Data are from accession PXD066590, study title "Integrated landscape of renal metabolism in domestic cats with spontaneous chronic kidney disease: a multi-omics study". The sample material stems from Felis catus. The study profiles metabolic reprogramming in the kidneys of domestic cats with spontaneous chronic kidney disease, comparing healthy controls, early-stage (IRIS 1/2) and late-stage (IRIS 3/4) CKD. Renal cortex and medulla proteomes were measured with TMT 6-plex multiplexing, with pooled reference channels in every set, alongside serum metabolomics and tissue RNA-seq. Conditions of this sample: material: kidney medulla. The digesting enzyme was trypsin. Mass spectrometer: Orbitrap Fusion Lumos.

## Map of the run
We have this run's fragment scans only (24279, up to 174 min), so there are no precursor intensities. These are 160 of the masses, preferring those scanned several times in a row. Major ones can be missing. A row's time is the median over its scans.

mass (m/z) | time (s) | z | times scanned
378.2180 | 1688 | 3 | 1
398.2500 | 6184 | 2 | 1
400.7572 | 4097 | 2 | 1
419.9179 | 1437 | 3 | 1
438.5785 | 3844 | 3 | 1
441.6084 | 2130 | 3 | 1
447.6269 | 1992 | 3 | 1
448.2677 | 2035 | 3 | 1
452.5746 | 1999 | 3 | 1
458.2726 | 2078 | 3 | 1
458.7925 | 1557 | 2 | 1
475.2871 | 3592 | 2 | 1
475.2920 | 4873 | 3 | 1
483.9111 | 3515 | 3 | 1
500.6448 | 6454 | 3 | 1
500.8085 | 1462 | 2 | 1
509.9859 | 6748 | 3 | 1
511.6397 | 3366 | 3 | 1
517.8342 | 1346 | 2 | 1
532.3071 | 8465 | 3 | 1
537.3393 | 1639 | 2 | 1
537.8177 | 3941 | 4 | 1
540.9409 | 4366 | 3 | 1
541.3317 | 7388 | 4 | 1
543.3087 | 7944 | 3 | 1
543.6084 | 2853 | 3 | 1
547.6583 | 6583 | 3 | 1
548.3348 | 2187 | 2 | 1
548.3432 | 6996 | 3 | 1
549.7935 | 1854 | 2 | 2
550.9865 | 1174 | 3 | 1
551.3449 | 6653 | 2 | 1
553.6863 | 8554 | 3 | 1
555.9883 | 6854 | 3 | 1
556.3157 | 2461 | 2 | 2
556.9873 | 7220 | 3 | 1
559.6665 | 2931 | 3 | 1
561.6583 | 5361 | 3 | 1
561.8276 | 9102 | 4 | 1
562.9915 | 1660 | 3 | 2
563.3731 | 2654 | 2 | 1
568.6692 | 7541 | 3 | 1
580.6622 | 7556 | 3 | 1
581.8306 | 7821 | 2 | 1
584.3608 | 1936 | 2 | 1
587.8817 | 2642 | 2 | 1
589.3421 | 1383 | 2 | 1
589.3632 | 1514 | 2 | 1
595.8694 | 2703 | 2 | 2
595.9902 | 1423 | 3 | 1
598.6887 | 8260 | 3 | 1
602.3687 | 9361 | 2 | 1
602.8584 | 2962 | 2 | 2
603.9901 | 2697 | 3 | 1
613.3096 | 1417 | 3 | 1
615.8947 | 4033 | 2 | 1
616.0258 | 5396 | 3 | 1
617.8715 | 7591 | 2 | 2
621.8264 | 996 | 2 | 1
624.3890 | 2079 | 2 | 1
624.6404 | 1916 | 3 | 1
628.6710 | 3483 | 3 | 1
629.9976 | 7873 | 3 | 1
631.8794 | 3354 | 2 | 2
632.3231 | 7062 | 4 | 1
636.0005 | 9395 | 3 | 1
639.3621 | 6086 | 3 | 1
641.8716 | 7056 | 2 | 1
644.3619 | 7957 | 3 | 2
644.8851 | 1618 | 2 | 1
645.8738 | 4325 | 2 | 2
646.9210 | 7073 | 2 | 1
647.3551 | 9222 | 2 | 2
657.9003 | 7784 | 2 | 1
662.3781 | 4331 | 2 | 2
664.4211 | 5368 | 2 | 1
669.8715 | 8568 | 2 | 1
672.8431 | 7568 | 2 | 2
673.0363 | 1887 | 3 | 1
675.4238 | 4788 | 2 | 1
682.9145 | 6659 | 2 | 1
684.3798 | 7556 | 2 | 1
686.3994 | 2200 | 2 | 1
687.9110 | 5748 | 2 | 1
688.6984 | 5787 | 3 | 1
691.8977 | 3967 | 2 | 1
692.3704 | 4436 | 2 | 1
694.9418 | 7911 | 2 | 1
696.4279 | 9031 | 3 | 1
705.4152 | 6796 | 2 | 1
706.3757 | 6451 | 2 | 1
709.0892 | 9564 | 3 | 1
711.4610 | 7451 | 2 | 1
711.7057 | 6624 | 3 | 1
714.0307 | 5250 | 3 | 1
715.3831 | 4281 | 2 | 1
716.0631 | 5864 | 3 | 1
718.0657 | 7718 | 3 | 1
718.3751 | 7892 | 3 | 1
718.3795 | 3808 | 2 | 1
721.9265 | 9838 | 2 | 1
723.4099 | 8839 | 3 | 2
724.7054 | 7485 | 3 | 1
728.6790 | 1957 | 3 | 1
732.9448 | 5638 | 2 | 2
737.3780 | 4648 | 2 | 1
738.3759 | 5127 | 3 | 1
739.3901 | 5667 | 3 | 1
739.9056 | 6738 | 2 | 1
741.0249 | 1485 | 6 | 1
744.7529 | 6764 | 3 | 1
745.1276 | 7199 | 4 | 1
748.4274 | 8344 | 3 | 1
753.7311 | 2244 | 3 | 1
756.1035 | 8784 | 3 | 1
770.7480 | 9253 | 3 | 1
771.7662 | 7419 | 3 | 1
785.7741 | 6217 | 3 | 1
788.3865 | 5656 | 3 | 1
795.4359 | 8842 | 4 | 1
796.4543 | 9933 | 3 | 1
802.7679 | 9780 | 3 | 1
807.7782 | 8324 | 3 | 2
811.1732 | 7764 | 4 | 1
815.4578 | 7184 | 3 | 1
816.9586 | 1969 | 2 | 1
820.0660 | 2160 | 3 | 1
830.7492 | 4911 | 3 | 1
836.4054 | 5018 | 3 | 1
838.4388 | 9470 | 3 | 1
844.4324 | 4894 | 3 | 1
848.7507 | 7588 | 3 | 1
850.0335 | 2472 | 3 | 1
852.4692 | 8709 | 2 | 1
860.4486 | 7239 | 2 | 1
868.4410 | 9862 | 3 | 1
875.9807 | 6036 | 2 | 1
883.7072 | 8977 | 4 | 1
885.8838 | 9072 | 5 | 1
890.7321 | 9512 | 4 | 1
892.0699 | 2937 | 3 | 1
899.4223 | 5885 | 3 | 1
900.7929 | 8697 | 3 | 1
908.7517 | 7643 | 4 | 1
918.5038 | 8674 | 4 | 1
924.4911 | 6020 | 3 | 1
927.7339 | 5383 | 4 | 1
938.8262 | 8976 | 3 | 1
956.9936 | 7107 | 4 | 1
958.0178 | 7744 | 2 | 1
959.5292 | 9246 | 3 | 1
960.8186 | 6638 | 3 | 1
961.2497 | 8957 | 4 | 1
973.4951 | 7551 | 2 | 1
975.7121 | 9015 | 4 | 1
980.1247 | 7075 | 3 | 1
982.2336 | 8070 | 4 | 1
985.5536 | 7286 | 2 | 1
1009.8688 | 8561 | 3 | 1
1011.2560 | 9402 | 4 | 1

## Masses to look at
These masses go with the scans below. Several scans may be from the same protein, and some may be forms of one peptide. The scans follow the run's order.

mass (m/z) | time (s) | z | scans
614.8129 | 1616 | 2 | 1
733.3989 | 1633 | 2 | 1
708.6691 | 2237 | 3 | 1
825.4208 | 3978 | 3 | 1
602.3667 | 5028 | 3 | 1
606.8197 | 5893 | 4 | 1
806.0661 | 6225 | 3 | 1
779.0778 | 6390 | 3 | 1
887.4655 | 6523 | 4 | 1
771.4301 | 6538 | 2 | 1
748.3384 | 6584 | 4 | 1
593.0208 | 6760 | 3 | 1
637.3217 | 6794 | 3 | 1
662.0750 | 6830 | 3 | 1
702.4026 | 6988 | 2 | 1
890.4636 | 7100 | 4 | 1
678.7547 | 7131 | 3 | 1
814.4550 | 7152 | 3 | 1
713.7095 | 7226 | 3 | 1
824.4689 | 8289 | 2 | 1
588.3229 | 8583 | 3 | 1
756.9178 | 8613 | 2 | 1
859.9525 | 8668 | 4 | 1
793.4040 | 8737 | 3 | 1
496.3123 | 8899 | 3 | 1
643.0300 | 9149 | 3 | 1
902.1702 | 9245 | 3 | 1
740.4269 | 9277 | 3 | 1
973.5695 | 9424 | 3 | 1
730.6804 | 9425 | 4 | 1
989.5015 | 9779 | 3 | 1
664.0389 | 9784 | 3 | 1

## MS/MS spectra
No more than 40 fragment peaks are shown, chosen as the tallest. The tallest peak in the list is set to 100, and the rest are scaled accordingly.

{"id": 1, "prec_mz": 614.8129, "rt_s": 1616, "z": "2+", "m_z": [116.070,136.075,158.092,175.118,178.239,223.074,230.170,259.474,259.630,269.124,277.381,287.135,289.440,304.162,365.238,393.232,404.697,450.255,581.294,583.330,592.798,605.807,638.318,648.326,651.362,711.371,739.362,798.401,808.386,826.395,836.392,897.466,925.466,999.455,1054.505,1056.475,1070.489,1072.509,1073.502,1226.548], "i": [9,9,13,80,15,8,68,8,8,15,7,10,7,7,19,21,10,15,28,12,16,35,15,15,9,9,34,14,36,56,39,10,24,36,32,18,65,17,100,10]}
Labelled peaks: 175.118 y1 +R, 304.162 y2 +E, 648.326 y6, 836.392 y8 +GM, 393.232 b1 +(tmt)-Y, 450.255 b2 +G, 581.294 b3 +M, 638.318 b4 +G, 739.362 b5 +T, 826.395 b6 +S, 925.466 b7 +V, 1054.505 b8 +E, 158.092 y1-NH3, 287.135 y2-NH3, 808.386 b6-H2O, 365.238 a1, 711.371 a5, 798.401 a6, 897.466 a7, 605.807 precursor-H2O(2+), 136.075 imm Y, 230.170 whole tag
What it could be:
* (tmt)-YGMGTSVER 99%
From: Pyruvate dehydrogenase E1 component subunit alpha (PDHA1, A0ABI7VXP2)

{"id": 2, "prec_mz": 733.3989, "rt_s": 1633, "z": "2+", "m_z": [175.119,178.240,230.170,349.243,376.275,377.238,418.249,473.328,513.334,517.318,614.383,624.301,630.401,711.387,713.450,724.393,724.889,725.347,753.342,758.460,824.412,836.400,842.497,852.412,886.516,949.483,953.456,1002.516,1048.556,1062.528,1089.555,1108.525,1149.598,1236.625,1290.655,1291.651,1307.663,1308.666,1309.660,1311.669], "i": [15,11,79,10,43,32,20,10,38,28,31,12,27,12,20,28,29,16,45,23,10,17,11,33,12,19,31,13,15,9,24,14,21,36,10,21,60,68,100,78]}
Labelled peaks: 376.275 y1 +K(tmt), 513.334 y2 +H, 614.383 y3 +T, 713.450 y4 +V, 842.497 y5 +E, 1002.516 y6 +C(cam), 1089.555 y7 +S, 377.238 b1 +(tmt)-F, 624.301 b3 +SC(cam), 753.342 b4 +E, 852.412 b5 +V, 953.456 b6 +T, 349.243 a1, 725.347 a4, 824.412 a5, 724.393 precursor-H2O(2+), 724.889 precursor-NH3(2+), 230.170 whole tag
What it could be:
* (tmt)-FSC(cam)EVTHK(tmt) 99%
From: Ig kappa chain (A0A291NH05)

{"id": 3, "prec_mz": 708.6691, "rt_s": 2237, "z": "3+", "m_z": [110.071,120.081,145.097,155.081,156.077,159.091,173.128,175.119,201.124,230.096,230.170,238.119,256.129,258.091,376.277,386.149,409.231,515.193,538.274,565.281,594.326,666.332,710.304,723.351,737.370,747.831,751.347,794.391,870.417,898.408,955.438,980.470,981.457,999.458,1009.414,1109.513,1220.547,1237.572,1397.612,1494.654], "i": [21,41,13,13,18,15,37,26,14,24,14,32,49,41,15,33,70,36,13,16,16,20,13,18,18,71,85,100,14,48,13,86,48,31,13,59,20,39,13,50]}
Labelled peaks: -
What it could be: unknown

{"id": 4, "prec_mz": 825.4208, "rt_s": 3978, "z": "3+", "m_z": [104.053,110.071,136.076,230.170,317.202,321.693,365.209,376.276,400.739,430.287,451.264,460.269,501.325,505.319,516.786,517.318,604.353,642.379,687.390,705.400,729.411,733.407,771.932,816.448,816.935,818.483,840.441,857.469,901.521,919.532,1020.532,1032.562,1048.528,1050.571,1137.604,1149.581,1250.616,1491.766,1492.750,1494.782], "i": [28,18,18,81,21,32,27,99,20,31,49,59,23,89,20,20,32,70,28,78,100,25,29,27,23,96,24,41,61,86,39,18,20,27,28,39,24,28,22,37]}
Labelled peaks: 376.276 y1 +K(tmt), 505.319 y2 +E, 642.379 y3 +H, 321.693 y3(2+), 729.411 y4 +S, 365.209 y4(2+), 857.469 y5 +Q, 1020.532 y6 +Y, 1149.581 y7 +E, 1250.616 y8 +T, 317.202 b1 +(tmt)-S, 430.287 b2 +L, 517.318 b3 +S, 604.353 b4 +S, 705.400 b5 +T, 818.483 b6 +L, 919.532 b7 +T, 1050.571 b8 +M, 1137.604 b9 +S, 840.441 y5-NH3, 687.390 b5-H2O, 901.521 b7-H2O, 1032.562 b8-H2O, 104.053 imm M, 110.071 imm H, 136.076 imm Y, 230.170 whole tag
What it could be:
* (tmt)-SLSSTLTMSSTEYQSHEK(tmt) 99%
From: Ig kappa chain (A0A291NH05)

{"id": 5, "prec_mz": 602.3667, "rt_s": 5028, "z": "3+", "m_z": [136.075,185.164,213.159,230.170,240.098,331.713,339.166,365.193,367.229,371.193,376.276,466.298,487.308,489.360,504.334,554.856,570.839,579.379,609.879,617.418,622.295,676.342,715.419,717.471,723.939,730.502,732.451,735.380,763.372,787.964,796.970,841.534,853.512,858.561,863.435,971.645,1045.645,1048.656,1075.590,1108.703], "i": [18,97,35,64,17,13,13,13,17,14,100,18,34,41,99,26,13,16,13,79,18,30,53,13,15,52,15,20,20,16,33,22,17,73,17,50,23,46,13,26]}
Labelled peaks: 376.276 y1 +K(tmt), 504.334 y2 +Q, 617.418 y3 +L, 730.502 y4 +L, 858.561 y5 +Q, 971.645 y6 +I, 1108.703 y7 +H, 554.856 y7(2+), 732.451 y10(2+) +QVQ, 796.970 y11(2+) +E, 853.512 y12(2+) +L, 213.159 b2 +VL, 1075.590 b9, 487.308 y2-NH3, 841.534 y5-NH3, 723.939 y10-NH3(2+), 787.964 y11-H2O(2+), 185.164 a2, 365.193 internal VQH, 371.193 internal LEQ, 230.170 whole tag
What it could be:
* VLEQVQHIQLLQK(tmt) 99%
From: Fibrinogen alpha chain (FGA, A0ABI7Z0H7)

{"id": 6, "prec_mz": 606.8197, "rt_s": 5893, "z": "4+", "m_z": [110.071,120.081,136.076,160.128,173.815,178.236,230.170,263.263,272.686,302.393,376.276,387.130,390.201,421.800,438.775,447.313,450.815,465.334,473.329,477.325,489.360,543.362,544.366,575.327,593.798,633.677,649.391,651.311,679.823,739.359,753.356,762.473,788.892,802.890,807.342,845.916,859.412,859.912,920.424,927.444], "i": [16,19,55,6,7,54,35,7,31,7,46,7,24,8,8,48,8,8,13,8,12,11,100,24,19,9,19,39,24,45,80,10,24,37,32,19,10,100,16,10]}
Labelled peaks: 376.276 y1 +K(tmt), 447.313 y2 +A, 544.366 y3 +P, 272.686 y3(2+), 390.201 b1 +(tmt)-C(cam), 593.798 b8(2+), 859.412 b13(2+), 120.081 imm F, 136.076 imm Y, 230.170 whole tag
What it could be:
* (tmt)-C(cam)PFPSRPDNGFVNYPAK(tmt) 90%
From: Beta-2-glycoprotein 1 (APOH, A0ABI7X0U0)

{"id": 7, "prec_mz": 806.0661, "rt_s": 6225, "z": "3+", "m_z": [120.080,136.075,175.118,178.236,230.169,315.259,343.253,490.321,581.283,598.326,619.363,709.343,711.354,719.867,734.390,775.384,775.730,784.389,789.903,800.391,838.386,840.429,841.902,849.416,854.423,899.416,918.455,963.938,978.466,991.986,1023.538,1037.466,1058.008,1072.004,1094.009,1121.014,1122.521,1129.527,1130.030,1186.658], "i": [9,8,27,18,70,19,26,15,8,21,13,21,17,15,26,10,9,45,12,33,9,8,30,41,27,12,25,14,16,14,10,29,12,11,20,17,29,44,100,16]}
Labelled peaks: 175.118 y1 +R, 581.283 y4 +FC(cam)V, 709.343 y5 +Q, 838.386 y6 +E, 598.326 y7(2+) +K(tmt), 719.867 y9(2+) +NE, 784.389 y10(2+) +E, 841.902 y11(2+) +D, 899.416 y12(2+) +D, 963.938 y13(2+) +E, 1037.466 y14(2+) +F, 343.253 b1 +(tmt)-L, 490.321 b2 +F, 619.363 b3 +E, 734.390 b4 +D, 849.416 b5 +D, 978.466 b6 +E, 789.903 b9(2+) +NEK(tmt), 854.423 b10(2+) +E, 918.455 b11(2+) +Q, 991.986 b12(2+) +F, 1072.004 b13(2+) +C(cam), 711.354 y9-NH3(2+), 775.384 y10-H2O(2+), 315.259 a1, 800.391 precursor-NH3(3+), 120.080 imm F, 230.169 whole tag
What it could be:
* (tmt)-LFEDDENEK(tmt)EQFC(cam)VR 99%
From: A-kinase anchor protein 2 C-terminal domain-containing protein (PALM2AKAP2, A0ABI7WIE6)

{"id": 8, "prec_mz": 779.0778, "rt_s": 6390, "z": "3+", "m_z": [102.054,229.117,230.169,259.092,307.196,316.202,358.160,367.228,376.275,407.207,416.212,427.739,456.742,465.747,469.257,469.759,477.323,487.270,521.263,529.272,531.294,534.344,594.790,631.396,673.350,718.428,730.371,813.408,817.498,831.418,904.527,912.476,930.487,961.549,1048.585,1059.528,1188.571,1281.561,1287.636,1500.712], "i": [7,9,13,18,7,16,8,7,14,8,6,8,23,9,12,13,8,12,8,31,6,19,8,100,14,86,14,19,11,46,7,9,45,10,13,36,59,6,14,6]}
Labelled peaks: 376.275 y1 +K(tmt), 477.323 y2 +T, 534.344 y3 +G, 631.396 y4 +P, 316.202 y4(2+), 718.428 y5 +S, 817.498 y6 +V, 904.527 y7 +S, 961.549 y8 +G, 1048.585 y9 +S, 487.270 b2 +(tmt)-QE, 673.350 b3 +W, 730.371 b4 +G, 831.418 b5 +T, 930.487 b6 +V, 1059.528 b7 +E, 1188.571 b8 +E, 1287.636 b9 +V, 307.196 y4-H2O(2+), 469.257 b2-H2O, 813.408 b5-H2O, 912.476 b6-H2O, 1500.712 b12-H2O, 229.117 internal VE, 259.092 internal EE, 358.160 internal VEE, 102.054 imm E, 230.169 whole tag
What it could be:
* (tmt)-QEWGTVEEVSGSVSPGTK(tmt) 99%
From: Fibrinogen alpha chain (FGA, A0ABI7Z0H7)

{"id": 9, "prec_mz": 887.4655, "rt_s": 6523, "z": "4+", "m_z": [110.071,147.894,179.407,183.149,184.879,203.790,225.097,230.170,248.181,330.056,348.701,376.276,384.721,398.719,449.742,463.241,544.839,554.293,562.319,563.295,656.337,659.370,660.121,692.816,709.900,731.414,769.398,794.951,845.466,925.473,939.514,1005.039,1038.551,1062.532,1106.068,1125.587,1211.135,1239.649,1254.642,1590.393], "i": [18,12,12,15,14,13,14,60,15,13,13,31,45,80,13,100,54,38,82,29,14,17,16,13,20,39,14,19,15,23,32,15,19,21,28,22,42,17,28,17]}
Labelled peaks: 376.276 y1 +K(tmt), 731.414 y4 +PEE, 544.839 y5(2+) +K(tmt), 709.900 y8(2+) +SQD, 794.951 y10(2+) +GL, 845.466 y11(2+) +T, 939.514 y13(2+) +TS, 1005.039 y14(2+) +M, 1106.068 y16(2+) +SD, 1211.135 y18(2+) +PI, 1254.642 y19(2+) +S, 562.319 b3 +(tmt)-QGF, 659.370 b4 +P, 398.719 b5(2+) +H, 925.473 b6 +E, 463.241 b6(2+), 1038.551 b7 +I, 1125.587 b8 +S, 563.295 b8(2+), 769.398 b12(2+), 554.293 b8-H2O(2+), 110.071 imm H, 230.170 whole tag
What it could be:
* (tmt)-QGFPHEISPISDMTSTGLSQDK(tmt)PEEK(tmt) with an M+1 precursor 99%
From: Microtubule associated protein 1B (MAP1B, A0ABI7Y8G7)

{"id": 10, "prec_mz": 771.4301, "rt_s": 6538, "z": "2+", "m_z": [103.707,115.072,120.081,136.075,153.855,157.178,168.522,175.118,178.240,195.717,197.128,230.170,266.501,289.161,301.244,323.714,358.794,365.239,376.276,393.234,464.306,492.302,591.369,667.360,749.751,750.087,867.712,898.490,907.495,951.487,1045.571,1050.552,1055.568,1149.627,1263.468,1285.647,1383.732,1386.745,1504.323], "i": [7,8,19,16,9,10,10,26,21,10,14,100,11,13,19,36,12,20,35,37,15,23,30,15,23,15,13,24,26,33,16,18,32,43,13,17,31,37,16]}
Labelled peaks: 175.118 y1 +R, 951.487 y8, 1050.552 y9 +V, 1149.627 y10 +V, 393.234 b1 +(tmt)-Y, 492.302 b2 +V, 591.369 b3 +V, 898.490 b6 +YSG, 365.239 a1, 464.306 a2, 136.075 imm Y, 230.170 whole tag
What it could be:
* (tmt)-YVVYSGLENIR 99%
From: NmrA-like family domain-containing protein 1 (A0ABI7WGY7)

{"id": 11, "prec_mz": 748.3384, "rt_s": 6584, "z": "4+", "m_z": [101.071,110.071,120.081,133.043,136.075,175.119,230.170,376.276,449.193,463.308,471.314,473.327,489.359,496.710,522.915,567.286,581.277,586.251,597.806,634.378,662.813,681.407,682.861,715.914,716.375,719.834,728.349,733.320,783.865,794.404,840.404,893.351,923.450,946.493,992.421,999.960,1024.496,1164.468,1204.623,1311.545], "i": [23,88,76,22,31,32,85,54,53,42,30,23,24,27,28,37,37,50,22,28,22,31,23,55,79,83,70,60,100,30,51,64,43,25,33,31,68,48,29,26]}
Labelled peaks: 175.119 y1 +R, 449.193 y3 +C(cam)N, 586.251 y4 +H, 733.320 y5 +F, 893.351 y6 +C(cam), 992.421 y7 +V, 496.710 y7(2+), 1164.468 y9 +GD, 1311.545 y10 +F, 471.314 b3 +(tmt)-GLA, 634.378 b4 +Y, 794.404 b5 +C(cam), 923.450 b6 +E, 1024.496 b7 +T, 581.277 b8(2+) +H, 662.813 b9(2+) +Y, 719.834 b10(2+) +N, 783.865 b11(2+) +Q, 840.404 b12(2+) +L, 999.960 b15(2+) +FGD, 101.071 imm Q, 110.071 imm H, 120.081 imm F, 133.043 imm C(cam), 136.075 imm Y, 230.170 whole tag
What it could be:
* (tmt)-GLAYC(cam)ETHYNQLFGDVC(cam)FHC(cam)NR 99%
From: LIM and senescent cell antigen-like-containing domain protein (LIMS1, A0ABI7VZI8)

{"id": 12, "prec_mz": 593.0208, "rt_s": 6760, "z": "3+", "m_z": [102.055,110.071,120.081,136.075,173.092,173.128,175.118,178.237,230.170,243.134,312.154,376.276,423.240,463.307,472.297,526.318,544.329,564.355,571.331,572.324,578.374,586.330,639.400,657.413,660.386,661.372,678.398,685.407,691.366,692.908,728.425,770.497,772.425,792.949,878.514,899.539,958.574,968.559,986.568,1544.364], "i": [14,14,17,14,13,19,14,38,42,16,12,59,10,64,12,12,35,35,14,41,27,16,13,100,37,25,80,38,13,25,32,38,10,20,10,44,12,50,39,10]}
Labelled peaks: 376.276 y1 +K(tmt), 463.307 y2 +S, 564.355 y3 +T, 678.398 y4 +N, 878.514 y6 +SI, 544.329 b3 +(tmt)-QVS, 657.413 b4 +I, 770.497 b5 +L, 899.539 b6 +E, 986.568 b7 +S, 660.386 y4-H2O, 661.372 y4-NH3, 526.318 b3-H2O, 639.400 b4-H2O, 968.559 b7-H2O, 958.574 a7, 243.134 internal LE, 102.055 imm E, 230.170 whole tag
What it could be:
* (tmt)-QVSILESINTSK(tmt) 99%
From: E3 UFM1-protein ligase 1 (UFL1, A0ABI7WWA1)

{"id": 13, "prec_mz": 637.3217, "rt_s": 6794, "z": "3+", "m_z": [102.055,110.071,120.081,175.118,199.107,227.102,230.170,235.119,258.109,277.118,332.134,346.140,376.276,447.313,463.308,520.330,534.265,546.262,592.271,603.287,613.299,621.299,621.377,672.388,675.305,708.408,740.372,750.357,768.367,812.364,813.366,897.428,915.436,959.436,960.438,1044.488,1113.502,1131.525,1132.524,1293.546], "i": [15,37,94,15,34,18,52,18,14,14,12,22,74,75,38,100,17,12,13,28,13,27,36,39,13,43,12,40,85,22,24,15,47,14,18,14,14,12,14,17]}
Labelled peaks: 376.276 y1 +K(tmt), 463.308 y2 +S, 520.330 y3 +G, 621.377 y4 +T, 708.408 y5 +S, 235.119 b2 +HP, 534.265 b5 +DLA, 621.299 b6 +S, 768.367 b7 +F, 915.436 b8 +F, 1044.488 b9 +E, 332.134 b3-H2O, 603.287 b6-H2O, 750.357 b7-H2O, 897.428 b8-H2O, 1113.502 b10-H2O, 740.372 a7, 277.118 internal FE, 102.055 imm E, 110.071 imm H, 120.081 imm F, 230.170 whole tag
What it could be:
* HPDLASFFESASTGSK(tmt) 99%
From: Fibrinogen alpha chain (FGA, A0ABI7Z0H7)

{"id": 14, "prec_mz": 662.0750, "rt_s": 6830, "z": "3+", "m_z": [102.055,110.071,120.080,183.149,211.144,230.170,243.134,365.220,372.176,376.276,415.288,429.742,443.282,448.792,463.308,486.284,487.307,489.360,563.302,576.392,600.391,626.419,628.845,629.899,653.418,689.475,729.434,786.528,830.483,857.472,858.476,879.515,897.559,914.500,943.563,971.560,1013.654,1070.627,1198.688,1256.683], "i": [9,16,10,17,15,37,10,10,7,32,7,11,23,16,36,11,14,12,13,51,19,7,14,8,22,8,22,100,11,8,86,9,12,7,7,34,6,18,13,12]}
Labelled peaks: 376.276 y1 +K(tmt), 463.308 y2 +S, 576.392 y3 +I, 689.475 y4 +I, 786.528 y5 +P, 1013.654 y7 +VQ, 487.307 b2 +K(tmt)E, 600.391 b3 +L, 729.434 b4 +E, 365.220 b4(2+), 858.476 b5 +E, 429.742 b5(2+), 971.560 b6 +I, 486.284 b6(2+), 1070.627 b7 +V, 1198.688 b8 +Q, 897.559 y6-NH3, 448.792 y6-H2O(2+), 830.483 a5, 943.563 a6, 183.149 internal PI-CO, 211.144 internal PI, 243.134 internal EL, 372.176 internal ELE, 102.055 imm E, 230.170 whole tag
What it could be:
* K(tmt)ELEEIVQPIISK(tmt) 85%
* (tmt)-KELEEIVQPIISK(tmt) 10%
From: 78 kDa glucose-regulated protein (HSPA5, A0ABI7ZXH2)

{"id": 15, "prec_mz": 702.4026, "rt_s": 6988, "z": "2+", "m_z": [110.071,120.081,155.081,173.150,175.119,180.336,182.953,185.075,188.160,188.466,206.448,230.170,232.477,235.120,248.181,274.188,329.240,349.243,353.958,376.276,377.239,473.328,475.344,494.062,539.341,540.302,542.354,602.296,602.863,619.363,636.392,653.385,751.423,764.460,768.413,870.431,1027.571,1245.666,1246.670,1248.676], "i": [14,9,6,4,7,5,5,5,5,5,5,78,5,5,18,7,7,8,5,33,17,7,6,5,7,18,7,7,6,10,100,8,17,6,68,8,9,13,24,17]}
Labelled peaks: 376.276 y1 +K(tmt), 539.341 y2 +Y, 636.392 y3 +P, 751.423 y4 +D, 1027.571 y6 +YI, 377.239 b1 +(tmt)-F, 540.302 b2 +Y, 653.385 b3 +I, 768.413 b4 +D, 619.363 y3-NH3, 349.243 a1, 120.081 imm F, 230.170 whole tag
What it could be:
* (tmt)-FYIDPYK(tmt) 99%
From: H/ACA ribonucleoprotein complex subunit (GAR1, A0ABI7ZAY2)

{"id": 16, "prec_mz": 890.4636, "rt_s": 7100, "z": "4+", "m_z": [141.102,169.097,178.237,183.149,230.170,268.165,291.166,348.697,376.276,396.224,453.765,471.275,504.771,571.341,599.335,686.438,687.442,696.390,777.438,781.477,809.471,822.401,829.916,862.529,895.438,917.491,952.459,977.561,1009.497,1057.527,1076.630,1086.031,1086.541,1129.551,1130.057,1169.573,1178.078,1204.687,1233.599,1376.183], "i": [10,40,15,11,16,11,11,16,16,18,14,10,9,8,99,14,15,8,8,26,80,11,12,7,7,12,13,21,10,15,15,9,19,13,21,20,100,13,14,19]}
Labelled peaks: 376.276 y1 +K(tmt), 917.491 y6, 829.916 y12(2+), 895.438 y13(2+) +M, 952.459 y14(2+) +N, 1057.527 y16(2+) +PI, 1086.031 y17(2+) +G, 1129.551 y18(2+) +S, 1178.078 y19(2+) +P, 471.275 b3 +(tmt)-GPS, 599.335 b4 +Q, 696.390 b5 +P, 809.471 b6 +L, 977.561 b8 +PA, 1076.630 b9 +V, 1204.687 b10 +Q, 1169.573 y19-NH3(2+), 1233.599 y20-NH3(2+), 571.341 a4, 781.477 a6, 141.102 internal PA-CO, 169.097 internal PA, 268.165 internal PAV, 396.224 internal PAVQ, 230.170 whole tag, 1086.541 y17(2+) isotope, 1130.057 y18(2+) isotope
What it could be:
* (tmt)-GPSQPLPAVQPSGPINMEETRPEGSYFSK(tmt) 99%
From: A-kinase anchor protein 2 C-terminal domain-containing protein (PALM2AKAP2, A0ABI7WIE6)

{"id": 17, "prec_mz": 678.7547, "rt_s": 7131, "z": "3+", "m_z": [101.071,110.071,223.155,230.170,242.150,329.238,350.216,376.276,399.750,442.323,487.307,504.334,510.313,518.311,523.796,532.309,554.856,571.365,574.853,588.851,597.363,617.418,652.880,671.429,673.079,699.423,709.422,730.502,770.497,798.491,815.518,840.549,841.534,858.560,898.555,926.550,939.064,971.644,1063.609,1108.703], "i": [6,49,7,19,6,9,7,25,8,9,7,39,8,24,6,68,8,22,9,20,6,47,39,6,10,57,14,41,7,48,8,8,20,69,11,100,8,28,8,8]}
Relative to scan 5, this peptide measures about 229.16 Da heavier. Recurring here: scan 5's y1, y2, y3, y4, y5, y6, y7 and y7(2+). Shifted by that mass: scan 5's b2 to 442.323.
Labelled peaks: 376.276 y1 +K(tmt), 504.334 y2 +Q, 617.418 y3 +L, 730.502 y4 +L, 858.560 y5 +Q, 971.644 y6 +I, 1108.703 y7 +H, 554.856 y7(2+), 329.238 b1 +(tmt)-V, 442.323 b2 +L, 571.365 b3 +E, 699.423 b4 +Q, 798.491 b5 +V, 926.550 b6 +Q, 1063.609 b7 +H, 532.309 b7(2+), 588.851 b8(2+) +I, 652.880 b9(2+) +Q, 709.422 b10(2+) +L, 487.307 y2-NH3, 841.534 y5-NH3, 523.796 b7-NH3(2+), 671.429 a4, 770.497 a5, 898.555 a6, 673.079 precursor-NH3(3+), 242.150 internal IQ, 101.071 imm Q, 110.071 imm H, 230.170 whole tag
What it could be:
* (tmt)-VLEQVQHIQLLQK(tmt) 99%
From: Fibrinogen alpha chain (FGA, A0ABI7Z0H7)

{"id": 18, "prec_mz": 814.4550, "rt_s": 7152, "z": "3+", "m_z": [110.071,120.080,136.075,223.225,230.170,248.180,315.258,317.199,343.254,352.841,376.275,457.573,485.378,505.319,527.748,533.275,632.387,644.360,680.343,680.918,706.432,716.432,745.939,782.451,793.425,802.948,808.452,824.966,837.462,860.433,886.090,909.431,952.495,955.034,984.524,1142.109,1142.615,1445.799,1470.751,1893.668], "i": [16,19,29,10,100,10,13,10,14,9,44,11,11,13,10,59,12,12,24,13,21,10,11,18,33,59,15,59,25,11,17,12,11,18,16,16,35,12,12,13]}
Labelled peaks: 376.275 y1 +K(tmt), 505.319 y2 +E, 837.462 y5 +FGQ, 952.495 y6 +D, 824.966 y10(2+), 955.034 y12(2+) +FI, 317.199 b1 +(tmt)-S, 533.275 b3 +TD, 680.343 b4 +F, 793.425 b5 +I, 680.918 b8(2+) +PIK(tmt), 802.948 b10(2+) +ED, 808.452 precursor-H2O(3+), 120.080 imm F, 230.170 whole tag
What it could be:
* (tmt)-STDFIPIK(tmt)EDFGQEK(tmt) 99%
From: Microtubule associated protein 1B (MAP1B, A0ABI7Y8G7)

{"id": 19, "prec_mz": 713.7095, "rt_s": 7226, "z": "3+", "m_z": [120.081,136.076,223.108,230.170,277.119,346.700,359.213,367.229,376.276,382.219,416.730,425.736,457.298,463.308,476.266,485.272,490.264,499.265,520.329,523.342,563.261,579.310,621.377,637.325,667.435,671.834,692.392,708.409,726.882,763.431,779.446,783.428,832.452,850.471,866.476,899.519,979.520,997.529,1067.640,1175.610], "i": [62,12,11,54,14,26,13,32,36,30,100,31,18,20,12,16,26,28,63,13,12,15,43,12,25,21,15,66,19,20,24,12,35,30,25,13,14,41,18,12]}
Against scan 13, the neutral mass is about 229.16 Da heavier. Recurring here: that scan's y1, y2, y3, y4 and y5. Moved by the same mass: that scan's b5 to 763.431, b7 to 997.529.
Labelled peaks: 376.276 y1 +K(tmt), 463.308 y2 +S, 520.329 y3 +G, 621.377 y4 +T, 708.409 y5 +S, 779.446 y6 +A, 866.476 y7 +S, 367.229 b1 +(tmt)-H, 579.310 b3 +PD, 692.392 b4 +L, 346.700 b4(2+), 763.431 b5 +A, 382.219 b5(2+), 425.736 b6(2+) +S, 997.529 b7 +F, 499.265 b7(2+), 637.325 b9(2+) +FE, 832.452 b6-H2O, 416.730 b6-H2O(2+), 979.520 b7-H2O, 490.264 b7-H2O(2+), 671.834 b10-H2O(2+), 277.119 internal FE, 120.081 imm F, 230.170 whole tag
What it could be:
* (tmt)-HPDLASFFESASTGSK(tmt) 99%
From: Fibrinogen alpha chain (FGA, A0ABI7Z0H7)

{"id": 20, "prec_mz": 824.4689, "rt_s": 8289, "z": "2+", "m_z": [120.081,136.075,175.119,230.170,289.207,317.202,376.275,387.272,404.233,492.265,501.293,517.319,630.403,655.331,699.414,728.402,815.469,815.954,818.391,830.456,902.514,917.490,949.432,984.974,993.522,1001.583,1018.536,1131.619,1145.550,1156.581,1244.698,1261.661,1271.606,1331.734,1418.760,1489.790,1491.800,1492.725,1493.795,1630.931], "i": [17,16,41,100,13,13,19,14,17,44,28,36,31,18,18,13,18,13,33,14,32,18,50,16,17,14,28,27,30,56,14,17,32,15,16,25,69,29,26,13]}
Labelled peaks: 175.119 y1 +R, 387.272 y3 +LV, 917.490 y8, 1018.536 y9 +T, 1131.619 y10 +L, 1244.698 y11 +L, 1331.734 y12 +S, 317.202 b1 +(tmt)-S, 404.233 b2 +S, 517.319 b3 +L, 630.403 b4 +L, 902.514 b7 +TGN, 1001.583 b8 +V, 1261.661 b10 +ME, 289.207 a1, 815.469 precursor-H2O(2+), 815.954 precursor-NH3(2+), 230.170 whole tag
What it could be:
* (tmt)-SSLLTGNVMELVR 99%
From: Fibrinogen alpha chain (FGA, A0ABI7Z0H7)

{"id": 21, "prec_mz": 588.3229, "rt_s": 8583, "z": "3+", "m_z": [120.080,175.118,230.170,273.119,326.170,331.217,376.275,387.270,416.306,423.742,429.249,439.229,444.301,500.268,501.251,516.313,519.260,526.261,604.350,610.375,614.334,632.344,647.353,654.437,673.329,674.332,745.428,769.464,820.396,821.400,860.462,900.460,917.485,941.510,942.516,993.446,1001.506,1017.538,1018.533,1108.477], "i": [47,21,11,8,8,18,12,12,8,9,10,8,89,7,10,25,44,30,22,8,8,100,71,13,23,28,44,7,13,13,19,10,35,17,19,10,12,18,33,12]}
Against scan 20, the neutral mass is about 115.02 Da heavier. Recurring here: that scan's y1, y3, y8 and y9. Shifted by that mass: scan 20's b2 to 519.260 (b3 here), b3 to 632.344 (b4 here), b4 to 745.428 (b5 here), b7 to 1017.538 (b8 here).
Labelled peaks: 175.118 y1 +R, 387.270 y3 +LV, 516.313 y4 +E, 647.353 y5 +M, 860.462 y7 +NV, 917.485 y8 +G, 1018.533 y9 +T, 519.260 b3 +(tmt)-DSS, 632.344 b4 +L, 745.428 b5 +L, 1017.538 b8 +TGN, 900.460 y8-NH3, 1001.506 y9-NH3, 501.251 b3-H2O, 614.334 b4-H2O, 604.350 a4, 273.119 internal TGN, 230.170 whole tag
What it could be:
* (tmt)-DSSLLTGNVMELVR 99%
From: Fibrinogen alpha chain (FGA, A0ABI7Z0H7)

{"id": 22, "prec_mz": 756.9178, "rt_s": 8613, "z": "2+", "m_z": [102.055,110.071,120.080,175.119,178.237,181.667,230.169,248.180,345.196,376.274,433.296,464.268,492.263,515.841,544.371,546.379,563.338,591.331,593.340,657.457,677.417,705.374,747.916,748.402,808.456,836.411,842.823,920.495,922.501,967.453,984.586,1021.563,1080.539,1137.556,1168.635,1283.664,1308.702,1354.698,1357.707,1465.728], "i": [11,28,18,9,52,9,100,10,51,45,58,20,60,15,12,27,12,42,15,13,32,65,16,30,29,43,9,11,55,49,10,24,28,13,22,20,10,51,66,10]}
Labelled peaks: 376.274 y1 +K(tmt), 433.296 y2 +G, 546.379 y3 +L, 677.417 y4 +M, 808.456 y5 +M, 922.501 y6 +N, 1021.563 y7 +V, 1168.635 y8 +F, 345.196 b1 +(tmt)-D, 492.263 b2 +F, 591.331 b3 +V, 705.374 b4 +N, 836.411 b5 +M, 967.453 b6 +M, 1080.539 b7 +L, 1137.556 b8 +G, 464.268 a2, 563.338 a3, 747.916 precursor-H2O(2+), 748.402 precursor-NH3(2+), 120.080 imm F, 230.169 whole tag
What it could be:
* (tmt)-DFVNMMLGK(tmt) 99%
From: Allograft inflammatory factor 1 like (AIF1L, A0ABI8APK7)

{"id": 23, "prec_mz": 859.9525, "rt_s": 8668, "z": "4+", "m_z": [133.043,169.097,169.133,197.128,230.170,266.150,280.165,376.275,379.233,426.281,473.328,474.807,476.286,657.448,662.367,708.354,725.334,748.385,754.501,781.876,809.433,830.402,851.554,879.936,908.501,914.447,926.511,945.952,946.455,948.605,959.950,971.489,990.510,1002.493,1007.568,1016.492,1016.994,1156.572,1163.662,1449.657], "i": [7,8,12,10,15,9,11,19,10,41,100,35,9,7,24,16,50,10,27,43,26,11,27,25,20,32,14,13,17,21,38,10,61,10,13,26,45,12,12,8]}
Labelled peaks: 376.275 y1 +K(tmt), 473.328 y2 +P, 657.448 y4 +AI, 754.501 y5 +P, 851.554 y6 +P, 426.281 y6(2+), 948.605 y7 +P, 474.807 y7(2+), 1449.657 b10, 725.334 b10(2+), 781.876 b11(2+) +L, 830.402 b12(2+) +P, 879.936 b13(2+) +V, 959.950 b14(2+) +C(cam), 1016.492 b15(2+) +L, 1156.572 b18-NH3(2+), 169.097 internal PA, 169.133 internal PV-CO, 197.128 internal PV, 266.150 internal PPA, 379.233 internal PPAI, 476.286 internal PPPAI, 133.043 imm C(cam), 230.170 whole tag, 1016.994 b15(2+) isotope
What it could be:
* (tmt)-C(cam)TEEGRWSVDLPVC(cam)LPVTC(cam)PPPAIPK(tmt) 90%
From: Beta-2-glycoprotein 1 (APOH, A0ABI7X0U0)

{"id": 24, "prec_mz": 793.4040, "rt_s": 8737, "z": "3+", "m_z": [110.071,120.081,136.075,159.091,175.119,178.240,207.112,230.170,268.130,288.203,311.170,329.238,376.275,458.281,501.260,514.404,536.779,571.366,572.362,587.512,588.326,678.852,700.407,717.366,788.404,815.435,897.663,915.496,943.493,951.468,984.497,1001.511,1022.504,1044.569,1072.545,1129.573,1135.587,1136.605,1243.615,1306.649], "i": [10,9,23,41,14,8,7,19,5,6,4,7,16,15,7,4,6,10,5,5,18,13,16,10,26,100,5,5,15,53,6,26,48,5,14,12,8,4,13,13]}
Labelled peaks: 175.119 y1 +R, 288.203 y2 +L, 588.326 y4 +YH, 717.366 y5 +E, 788.404 y6 +A, 951.468 y7 +Y, 1022.504 y8 +A, 1135.587 y9 +L, 1306.649 y11 +GN, 329.238 b1 +(tmt)-V, 458.281 b2 +E, 571.366 b3 +L, 700.407 b4 +E, 815.435 b5 +D, 1001.511 b6 +W, 1072.545 b7 +A, 1129.573 b8 +G, 1243.615 b9 +N, 110.071 imm H, 136.075 imm Y, 159.091 imm W, 230.170 whole tag
What it could be:
* (tmt)-VELEDWAGNLAYAEYHLR 99%
From: Fibrinogen alpha chain (FGA, A0ABI7Z0H7)

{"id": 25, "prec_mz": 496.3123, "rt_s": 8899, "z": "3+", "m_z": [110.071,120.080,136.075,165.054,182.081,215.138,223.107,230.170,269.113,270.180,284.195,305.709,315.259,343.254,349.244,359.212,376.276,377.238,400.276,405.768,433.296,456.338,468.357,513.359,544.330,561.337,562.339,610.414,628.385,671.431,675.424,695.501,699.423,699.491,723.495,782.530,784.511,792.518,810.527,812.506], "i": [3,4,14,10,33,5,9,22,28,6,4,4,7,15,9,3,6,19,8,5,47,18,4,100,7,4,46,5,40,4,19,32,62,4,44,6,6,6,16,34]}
Labelled peaks: 376.276 y1 +K(tmt), 433.296 y2 +G, 562.339 y3 +E, 675.424 y4 +L, 544.330 y8(2+), 400.276 b2 +(tmt)-AV, 513.359 b3 +L, 628.385 b4 +D, 699.423 b5 +A, 812.506 b6 +L, 671.431 a5, 784.511 a6, 230.170 whole tag
What it could be:
* (tmt)-AVLDALLEGK(tmt) 99%
From: Microtubule associated protein 1B (MAP1B, A0ABI7Y8G7)

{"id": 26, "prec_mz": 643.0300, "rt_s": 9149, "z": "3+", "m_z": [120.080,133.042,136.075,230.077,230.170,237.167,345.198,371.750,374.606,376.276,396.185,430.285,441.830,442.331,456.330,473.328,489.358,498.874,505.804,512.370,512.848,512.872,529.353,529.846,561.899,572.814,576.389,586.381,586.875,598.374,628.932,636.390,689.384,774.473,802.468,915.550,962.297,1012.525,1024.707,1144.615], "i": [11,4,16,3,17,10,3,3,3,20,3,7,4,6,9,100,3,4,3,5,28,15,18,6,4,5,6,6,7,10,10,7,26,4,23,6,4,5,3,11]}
Labelled peaks: 376.276 y1 +K(tmt), 473.328 y2 +P, 237.167 y2(2+), 636.390 y3 +Y, 1012.525 y6 +NDF, 430.285 b2 +(tmt)-SI, 529.353 b3 +V, 689.384 b4 +C(cam), 802.468 b5 +I, 915.550 b6 +L, 1144.615 b8 +ND, 774.473 a5, 230.077 internal ND, 120.080 imm F, 133.042 imm C(cam), 136.075 imm Y, 230.170 whole tag
What it could be:
* (tmt)-SIVC(cam)ILNDFYPK(tmt) 99%
From: Ig kappa chain (A0A291NH05)

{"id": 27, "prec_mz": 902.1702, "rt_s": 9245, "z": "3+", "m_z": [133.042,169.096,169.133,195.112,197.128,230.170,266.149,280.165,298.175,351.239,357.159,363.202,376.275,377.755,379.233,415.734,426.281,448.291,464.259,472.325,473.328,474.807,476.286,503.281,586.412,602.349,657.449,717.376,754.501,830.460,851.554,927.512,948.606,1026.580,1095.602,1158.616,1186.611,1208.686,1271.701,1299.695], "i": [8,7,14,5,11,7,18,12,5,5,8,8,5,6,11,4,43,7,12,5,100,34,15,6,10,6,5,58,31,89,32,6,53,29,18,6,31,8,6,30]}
Compared with scan 23, the neutral mass is about 732.29 Da lighter. Recurring here: that scan's y1, y2, y4, y5, y6, y6(2+), y7 and y7(2+). Shifted by that mass: that scan's b10 to 717.376 (b4 here).
Labelled peaks: 376.275 y1 +K(tmt), 473.328 y2 +P, 586.412 y3 +I, 657.449 y4 +A, 754.501 y5 +P, 377.755 y5(2+), 851.554 y6 +P, 426.281 y6(2+), 948.606 y7 +P, 474.807 y7(2+), 503.281 b2 +(tmt)-WS, 602.349 b3 +V, 717.376 b4 +D, 830.460 b5 +L, 927.512 b6 +P, 1026.580 b7 +V, 1186.611 b8 +C(cam), 1299.695 b9 +L, 1158.616 a8, 1271.701 a9, 169.096 internal PA, 169.133 internal PV-CO, 195.112 internal PP, 197.128 internal PV, 266.149 internal PPA, 280.165 internal PVT-H2O, 298.175 internal PVT, 357.159 internal PVC(cam), 363.202 internal PPPA, 379.233 internal PPAI, 476.286 internal PPPAI, 133.042 imm C(cam), 230.170 whole tag
What it could be:
* (tmt)-WSVDLPVC(cam)LPVTC(cam)PPPAIPK(tmt) 99%
From: Beta-2-glycoprotein 1 (APOH, A0ABI7X0U0)

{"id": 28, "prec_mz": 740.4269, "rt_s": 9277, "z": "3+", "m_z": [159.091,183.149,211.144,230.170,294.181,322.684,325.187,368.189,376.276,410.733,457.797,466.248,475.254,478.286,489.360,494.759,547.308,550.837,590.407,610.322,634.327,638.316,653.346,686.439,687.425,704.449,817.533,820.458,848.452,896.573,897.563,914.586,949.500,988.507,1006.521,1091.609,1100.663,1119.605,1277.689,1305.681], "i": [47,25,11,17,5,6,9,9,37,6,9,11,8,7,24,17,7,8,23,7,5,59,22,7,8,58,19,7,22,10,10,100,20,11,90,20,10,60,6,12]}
Labelled peaks: 376.276 y1 +K(tmt), 489.360 y2 +L, 590.407 y3 +T, 704.449 y4 +N, 817.533 y5 +I, 914.586 y6 +P, 457.797 y6(2+), 1100.663 y7 +W, 550.837 y7(2+), 478.286 b2 +(tmt)-FT, 638.316 b3 +C(cam), 848.452 b5 +PL, 949.500 b6 +T, 1006.521 b7 +G, 1119.605 b8 +I, 1305.681 b9 +W, 686.439 y4-H2O, 687.425 y4-NH3, 896.573 y6-H2O, 897.563 y6-NH3, 988.507 b7-H2O, 610.322 a3, 820.458 a5, 1091.609 a8, 1277.689 a9, 183.149 internal PL-CO, 211.144 internal PL, 325.187 internal PIN, 159.091 imm W, 230.170 whole tag
What it could be:
* (tmt)-FTC(cam)PLTGIWPINTLK(tmt) 99%
From: Beta-2-glycoprotein 1 (APOH, A0ABI7X0U0)

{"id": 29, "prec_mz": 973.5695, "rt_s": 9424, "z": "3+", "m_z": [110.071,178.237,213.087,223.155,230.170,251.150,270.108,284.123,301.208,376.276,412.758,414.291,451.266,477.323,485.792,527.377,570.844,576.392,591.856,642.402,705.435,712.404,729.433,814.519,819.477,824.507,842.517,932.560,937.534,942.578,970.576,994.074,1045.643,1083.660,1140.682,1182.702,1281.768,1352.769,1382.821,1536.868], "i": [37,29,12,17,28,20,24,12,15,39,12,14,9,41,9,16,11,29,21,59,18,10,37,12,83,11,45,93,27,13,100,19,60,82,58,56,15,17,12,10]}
Labelled peaks: 376.276 y1 +K(tmt), 477.323 y2 +T, 576.392 y3 +V, 705.435 y4 +E, 819.477 y5 +N, 932.560 y6 +I, 1045.643 y7 +L, 1182.702 y8 +H, 591.856 y8(2+), 1281.768 y9 +V, 1382.821 y10 +T, 301.208 b1 +(tmt)-A, 414.291 b2 +L, 527.377 b3 +L, 642.402 b4 +D, 729.433 b5 +S, 842.517 b6 +L, 970.576 b7 +Q, 1083.660 b8 +L, 1140.682 b9 +G, 1352.769 b11 +PD, 937.534 b16(2+), 994.074 b17(2+) +L, 824.507 b6-H2O, 814.519 a6, 942.578 a7, 213.087 internal PD, 223.155 internal HL-CO, 251.150 internal HL, 270.108 internal GPD, 284.123 internal PDA, 451.266 internal LTVH, 110.071 imm H, 230.170 whole tag
What it could be:
* (tmt)-ALLDSLQLGPDALTVHLINEVTK(tmt) 99%
From: Glucosidase II alpha subunit (GANAB, A0ABI8ARR4)

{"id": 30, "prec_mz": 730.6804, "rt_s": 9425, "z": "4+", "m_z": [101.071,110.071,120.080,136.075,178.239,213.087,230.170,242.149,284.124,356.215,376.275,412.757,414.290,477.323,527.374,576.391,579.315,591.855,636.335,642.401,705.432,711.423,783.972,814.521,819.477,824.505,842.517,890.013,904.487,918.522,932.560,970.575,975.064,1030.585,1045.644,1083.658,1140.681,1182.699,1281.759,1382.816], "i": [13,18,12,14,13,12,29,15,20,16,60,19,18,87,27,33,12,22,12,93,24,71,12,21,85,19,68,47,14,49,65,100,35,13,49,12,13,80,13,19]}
Labelled peaks: 376.275 y1 +K(tmt), 477.323 y2 +T, 576.391 y3 +V, 705.432 y4 +E, 819.477 y5 +N, 932.560 y6 +I, 1045.644 y7 +L, 1182.699 y8 +H, 591.855 y8(2+), 1281.759 y9 +V, 1382.816 y10 +T, 783.972 y12(2+) +AL, 890.013 y14(2+) +PD, 918.522 y15(2+) +G, 975.064 y16(2+) +L, 414.290 b2 +(tmt)-AL, 527.374 b3 +L, 642.401 b4 +D, 842.517 b6 +SL, 970.575 b7 +Q, 1083.658 b8 +L, 1140.681 b9 +G, 1030.585 y17-NH3(2+), 711.423 b5-H2O, 824.505 b6-H2O, 814.521 a6, 213.087 internal PD, 242.149 internal LQ, 284.124 internal PDA, 101.071 imm Q, 110.071 imm H, 230.170 whole tag
What it could be:
* (tmt)-ALLDSLQLGPDALTVHLINEVTK(tmt) with an M+1 precursor 99%
From: Glucosidase II alpha subunit (GANAB, A0ABI8ARR4)

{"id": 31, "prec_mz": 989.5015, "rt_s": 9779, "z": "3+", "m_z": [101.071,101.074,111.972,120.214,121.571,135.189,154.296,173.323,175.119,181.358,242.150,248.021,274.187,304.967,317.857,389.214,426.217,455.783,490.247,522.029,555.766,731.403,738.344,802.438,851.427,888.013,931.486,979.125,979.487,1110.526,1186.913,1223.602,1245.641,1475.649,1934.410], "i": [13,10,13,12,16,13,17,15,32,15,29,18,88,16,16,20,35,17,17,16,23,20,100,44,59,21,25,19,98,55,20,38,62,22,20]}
Labelled peaks: 175.119 y1 +R, 274.187 y2 +V, 389.214 y3 +D, 731.403 y6 +QIT, 802.438 y7 +A, 931.486 y8 +E, 1245.641 y11 +SNL, 738.344 b4, 851.427 b5 +L, 979.487 b6 +Q, 1110.526 b7 +M, 1223.602 b8 +I, 242.150 internal QL, 101.071 imm Q
What it could be:
* (tmt)-YC(cam)GQLQMIQEQISNLEAQITDVR 99%
From: Keratin, type I cytoskeletal 9 (KRT9, P35527, Homo sapiens) (or a close relative), a common contaminant

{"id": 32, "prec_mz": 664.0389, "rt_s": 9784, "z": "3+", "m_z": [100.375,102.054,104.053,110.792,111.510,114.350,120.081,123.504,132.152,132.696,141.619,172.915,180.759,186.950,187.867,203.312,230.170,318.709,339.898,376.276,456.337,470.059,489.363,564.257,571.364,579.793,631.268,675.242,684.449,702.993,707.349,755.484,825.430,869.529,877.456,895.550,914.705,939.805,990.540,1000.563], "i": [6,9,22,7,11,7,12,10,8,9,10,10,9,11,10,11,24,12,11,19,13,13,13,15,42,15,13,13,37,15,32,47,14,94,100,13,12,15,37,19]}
Labelled peaks: 707.349 y6, 877.456 y8 +GL, 990.540 y9 +L, 456.337 b2 +(tmt)-IL, 571.364 b3 +D, 684.449 b4 +I, 755.484 b5 +A, 869.529 b6 +N, 1000.563 b7 +M, 104.053 imm M, 230.170 whole tag
What it could be:
* (tmt)-ILDIANMLGLSNTVMR 99%
From: Golgi SNAP receptor complex member 2 (GOSR2, A0ABI7XWC0)

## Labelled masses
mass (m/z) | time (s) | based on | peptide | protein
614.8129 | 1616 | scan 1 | (tmt)-YGMGTSVER | PDHA1
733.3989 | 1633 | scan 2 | (tmt)-FSC(cam)EVTHK(tmt) | Ig kappa chain (A0A291NH05)
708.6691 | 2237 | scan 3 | not assigned | -
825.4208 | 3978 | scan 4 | (tmt)-SLSSTLTMSSTEYQSHEK(tmt) | Ig kappa chain (A0A291NH05)
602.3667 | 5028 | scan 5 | VLEQVQHIQLLQK(tmt) | FGA
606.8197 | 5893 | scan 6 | (tmt)-C(cam)PFPSRPDNGFVNYPAK(tmt) | APOH
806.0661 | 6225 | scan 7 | (tmt)-LFEDDENEK(tmt)EQFC(cam)VR | PALM2AKAP2
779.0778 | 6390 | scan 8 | (tmt)-QEWGTVEEVSGSVSPGTK(tmt) | FGA
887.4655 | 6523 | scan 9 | (tmt)-QGFPHEISPISDMTSTGLSQDK(tmt)PEEK(tmt) with an M+1 precursor | MAP1B
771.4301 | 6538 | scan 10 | (tmt)-YVVYSGLENIR | NmrA-like family domain-containing protein 1 (A0ABI7WGY7)
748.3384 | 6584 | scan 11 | (tmt)-GLAYC(cam)ETHYNQLFGDVC(cam)FHC(cam)NR | LIMS1
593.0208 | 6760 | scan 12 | (tmt)-QVSILESINTSK(tmt) | UFL1
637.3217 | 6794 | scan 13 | HPDLASFFESASTGSK(tmt) | FGA
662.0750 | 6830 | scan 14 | K(tmt)ELEEIVQPIISK(tmt) (site uncertain) | HSPA5
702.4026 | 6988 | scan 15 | (tmt)-FYIDPYK(tmt) | GAR1
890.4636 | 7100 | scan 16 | (tmt)-GPSQPLPAVQPSGPINMEETRPEGSYFSK(tmt) | PALM2AKAP2
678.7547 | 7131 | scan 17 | (tmt)-VLEQVQHIQLLQK(tmt) | FGA
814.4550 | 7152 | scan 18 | (tmt)-STDFIPIK(tmt)EDFGQEK(tmt) | MAP1B
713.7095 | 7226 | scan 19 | (tmt)-HPDLASFFESASTGSK(tmt) | FGA
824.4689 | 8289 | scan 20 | (tmt)-SSLLTGNVMELVR | FGA
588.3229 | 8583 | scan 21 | (tmt)-DSSLLTGNVMELVR | FGA
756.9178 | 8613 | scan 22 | (tmt)-DFVNMMLGK(tmt) | AIF1L
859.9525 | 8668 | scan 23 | (tmt)-C(cam)TEEGRWSVDLPVC(cam)LPVTC(cam)PPPAIPK(tmt) | APOH
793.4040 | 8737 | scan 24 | (tmt)-VELEDWAGNLAYAEYHLR | FGA
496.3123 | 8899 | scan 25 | (tmt)-AVLDALLEGK(tmt) | MAP1B
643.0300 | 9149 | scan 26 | (tmt)-SIVC(cam)ILNDFYPK(tmt) | Ig kappa chain (A0A291NH05)
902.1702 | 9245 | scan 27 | (tmt)-WSVDLPVC(cam)LPVTC(cam)PPPAIPK(tmt) | APOH
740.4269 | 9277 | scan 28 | (tmt)-FTC(cam)PLTGIWPINTLK(tmt) | APOH
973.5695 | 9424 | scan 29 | (tmt)-ALLDSLQLGPDALTVHLINEVTK(tmt) | GANAB
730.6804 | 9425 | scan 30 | (tmt)-ALLDSLQLGPDALTVHLINEVTK(tmt) with an M+1 precursor | GANAB
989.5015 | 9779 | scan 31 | (tmt)-YC(cam)GQLQMIQEQISNLEAQITDVR | KRT9 of Homo sapiens (or a close relative), a contaminant
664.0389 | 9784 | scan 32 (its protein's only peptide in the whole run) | (tmt)-ILDIANMLGLSNTVMR | GOSR2 (rests on one peptide)

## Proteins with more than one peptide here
- Scans 2, 4 and 26: 3 peptides of Ig kappa chain (A0A291NH05). These scans cover residues 156-167 and 199-224 of its 242 residues.
- Scans 5, 8, 13, 17, 19, 20, 21 and 24: 6 peptides of Fibrinogen alpha chain (FGA, A0ABI7Z0H7). These scans cover residues 101-114, 145-157, 452-469, 552-567 and 757-774 of its 901 residues.
- Scans 6, 23, 27 and 28: 4 peptides of Beta-2-glycoprotein 1 (APOH, A0ABI7X0U0). These scans cover residues 64-78, 124-149 and 205-221 of its 345 residues.
- Scans 7 and 16: 2 peptides of A-kinase anchor protein 2 C-terminal domain-containing protein (PALM2AKAP2, A0ABI7WIE6). These scans cover residues 656-670 and 1114-1142 of its 1319 residues.
- Scans 9, 18 and 25: 3 peptides of Microtubule associated protein 1B (MAP1B, A0ABI7Y8G7). These scans cover residues 1438-1478 and 2403-2412 of its 2471 residues.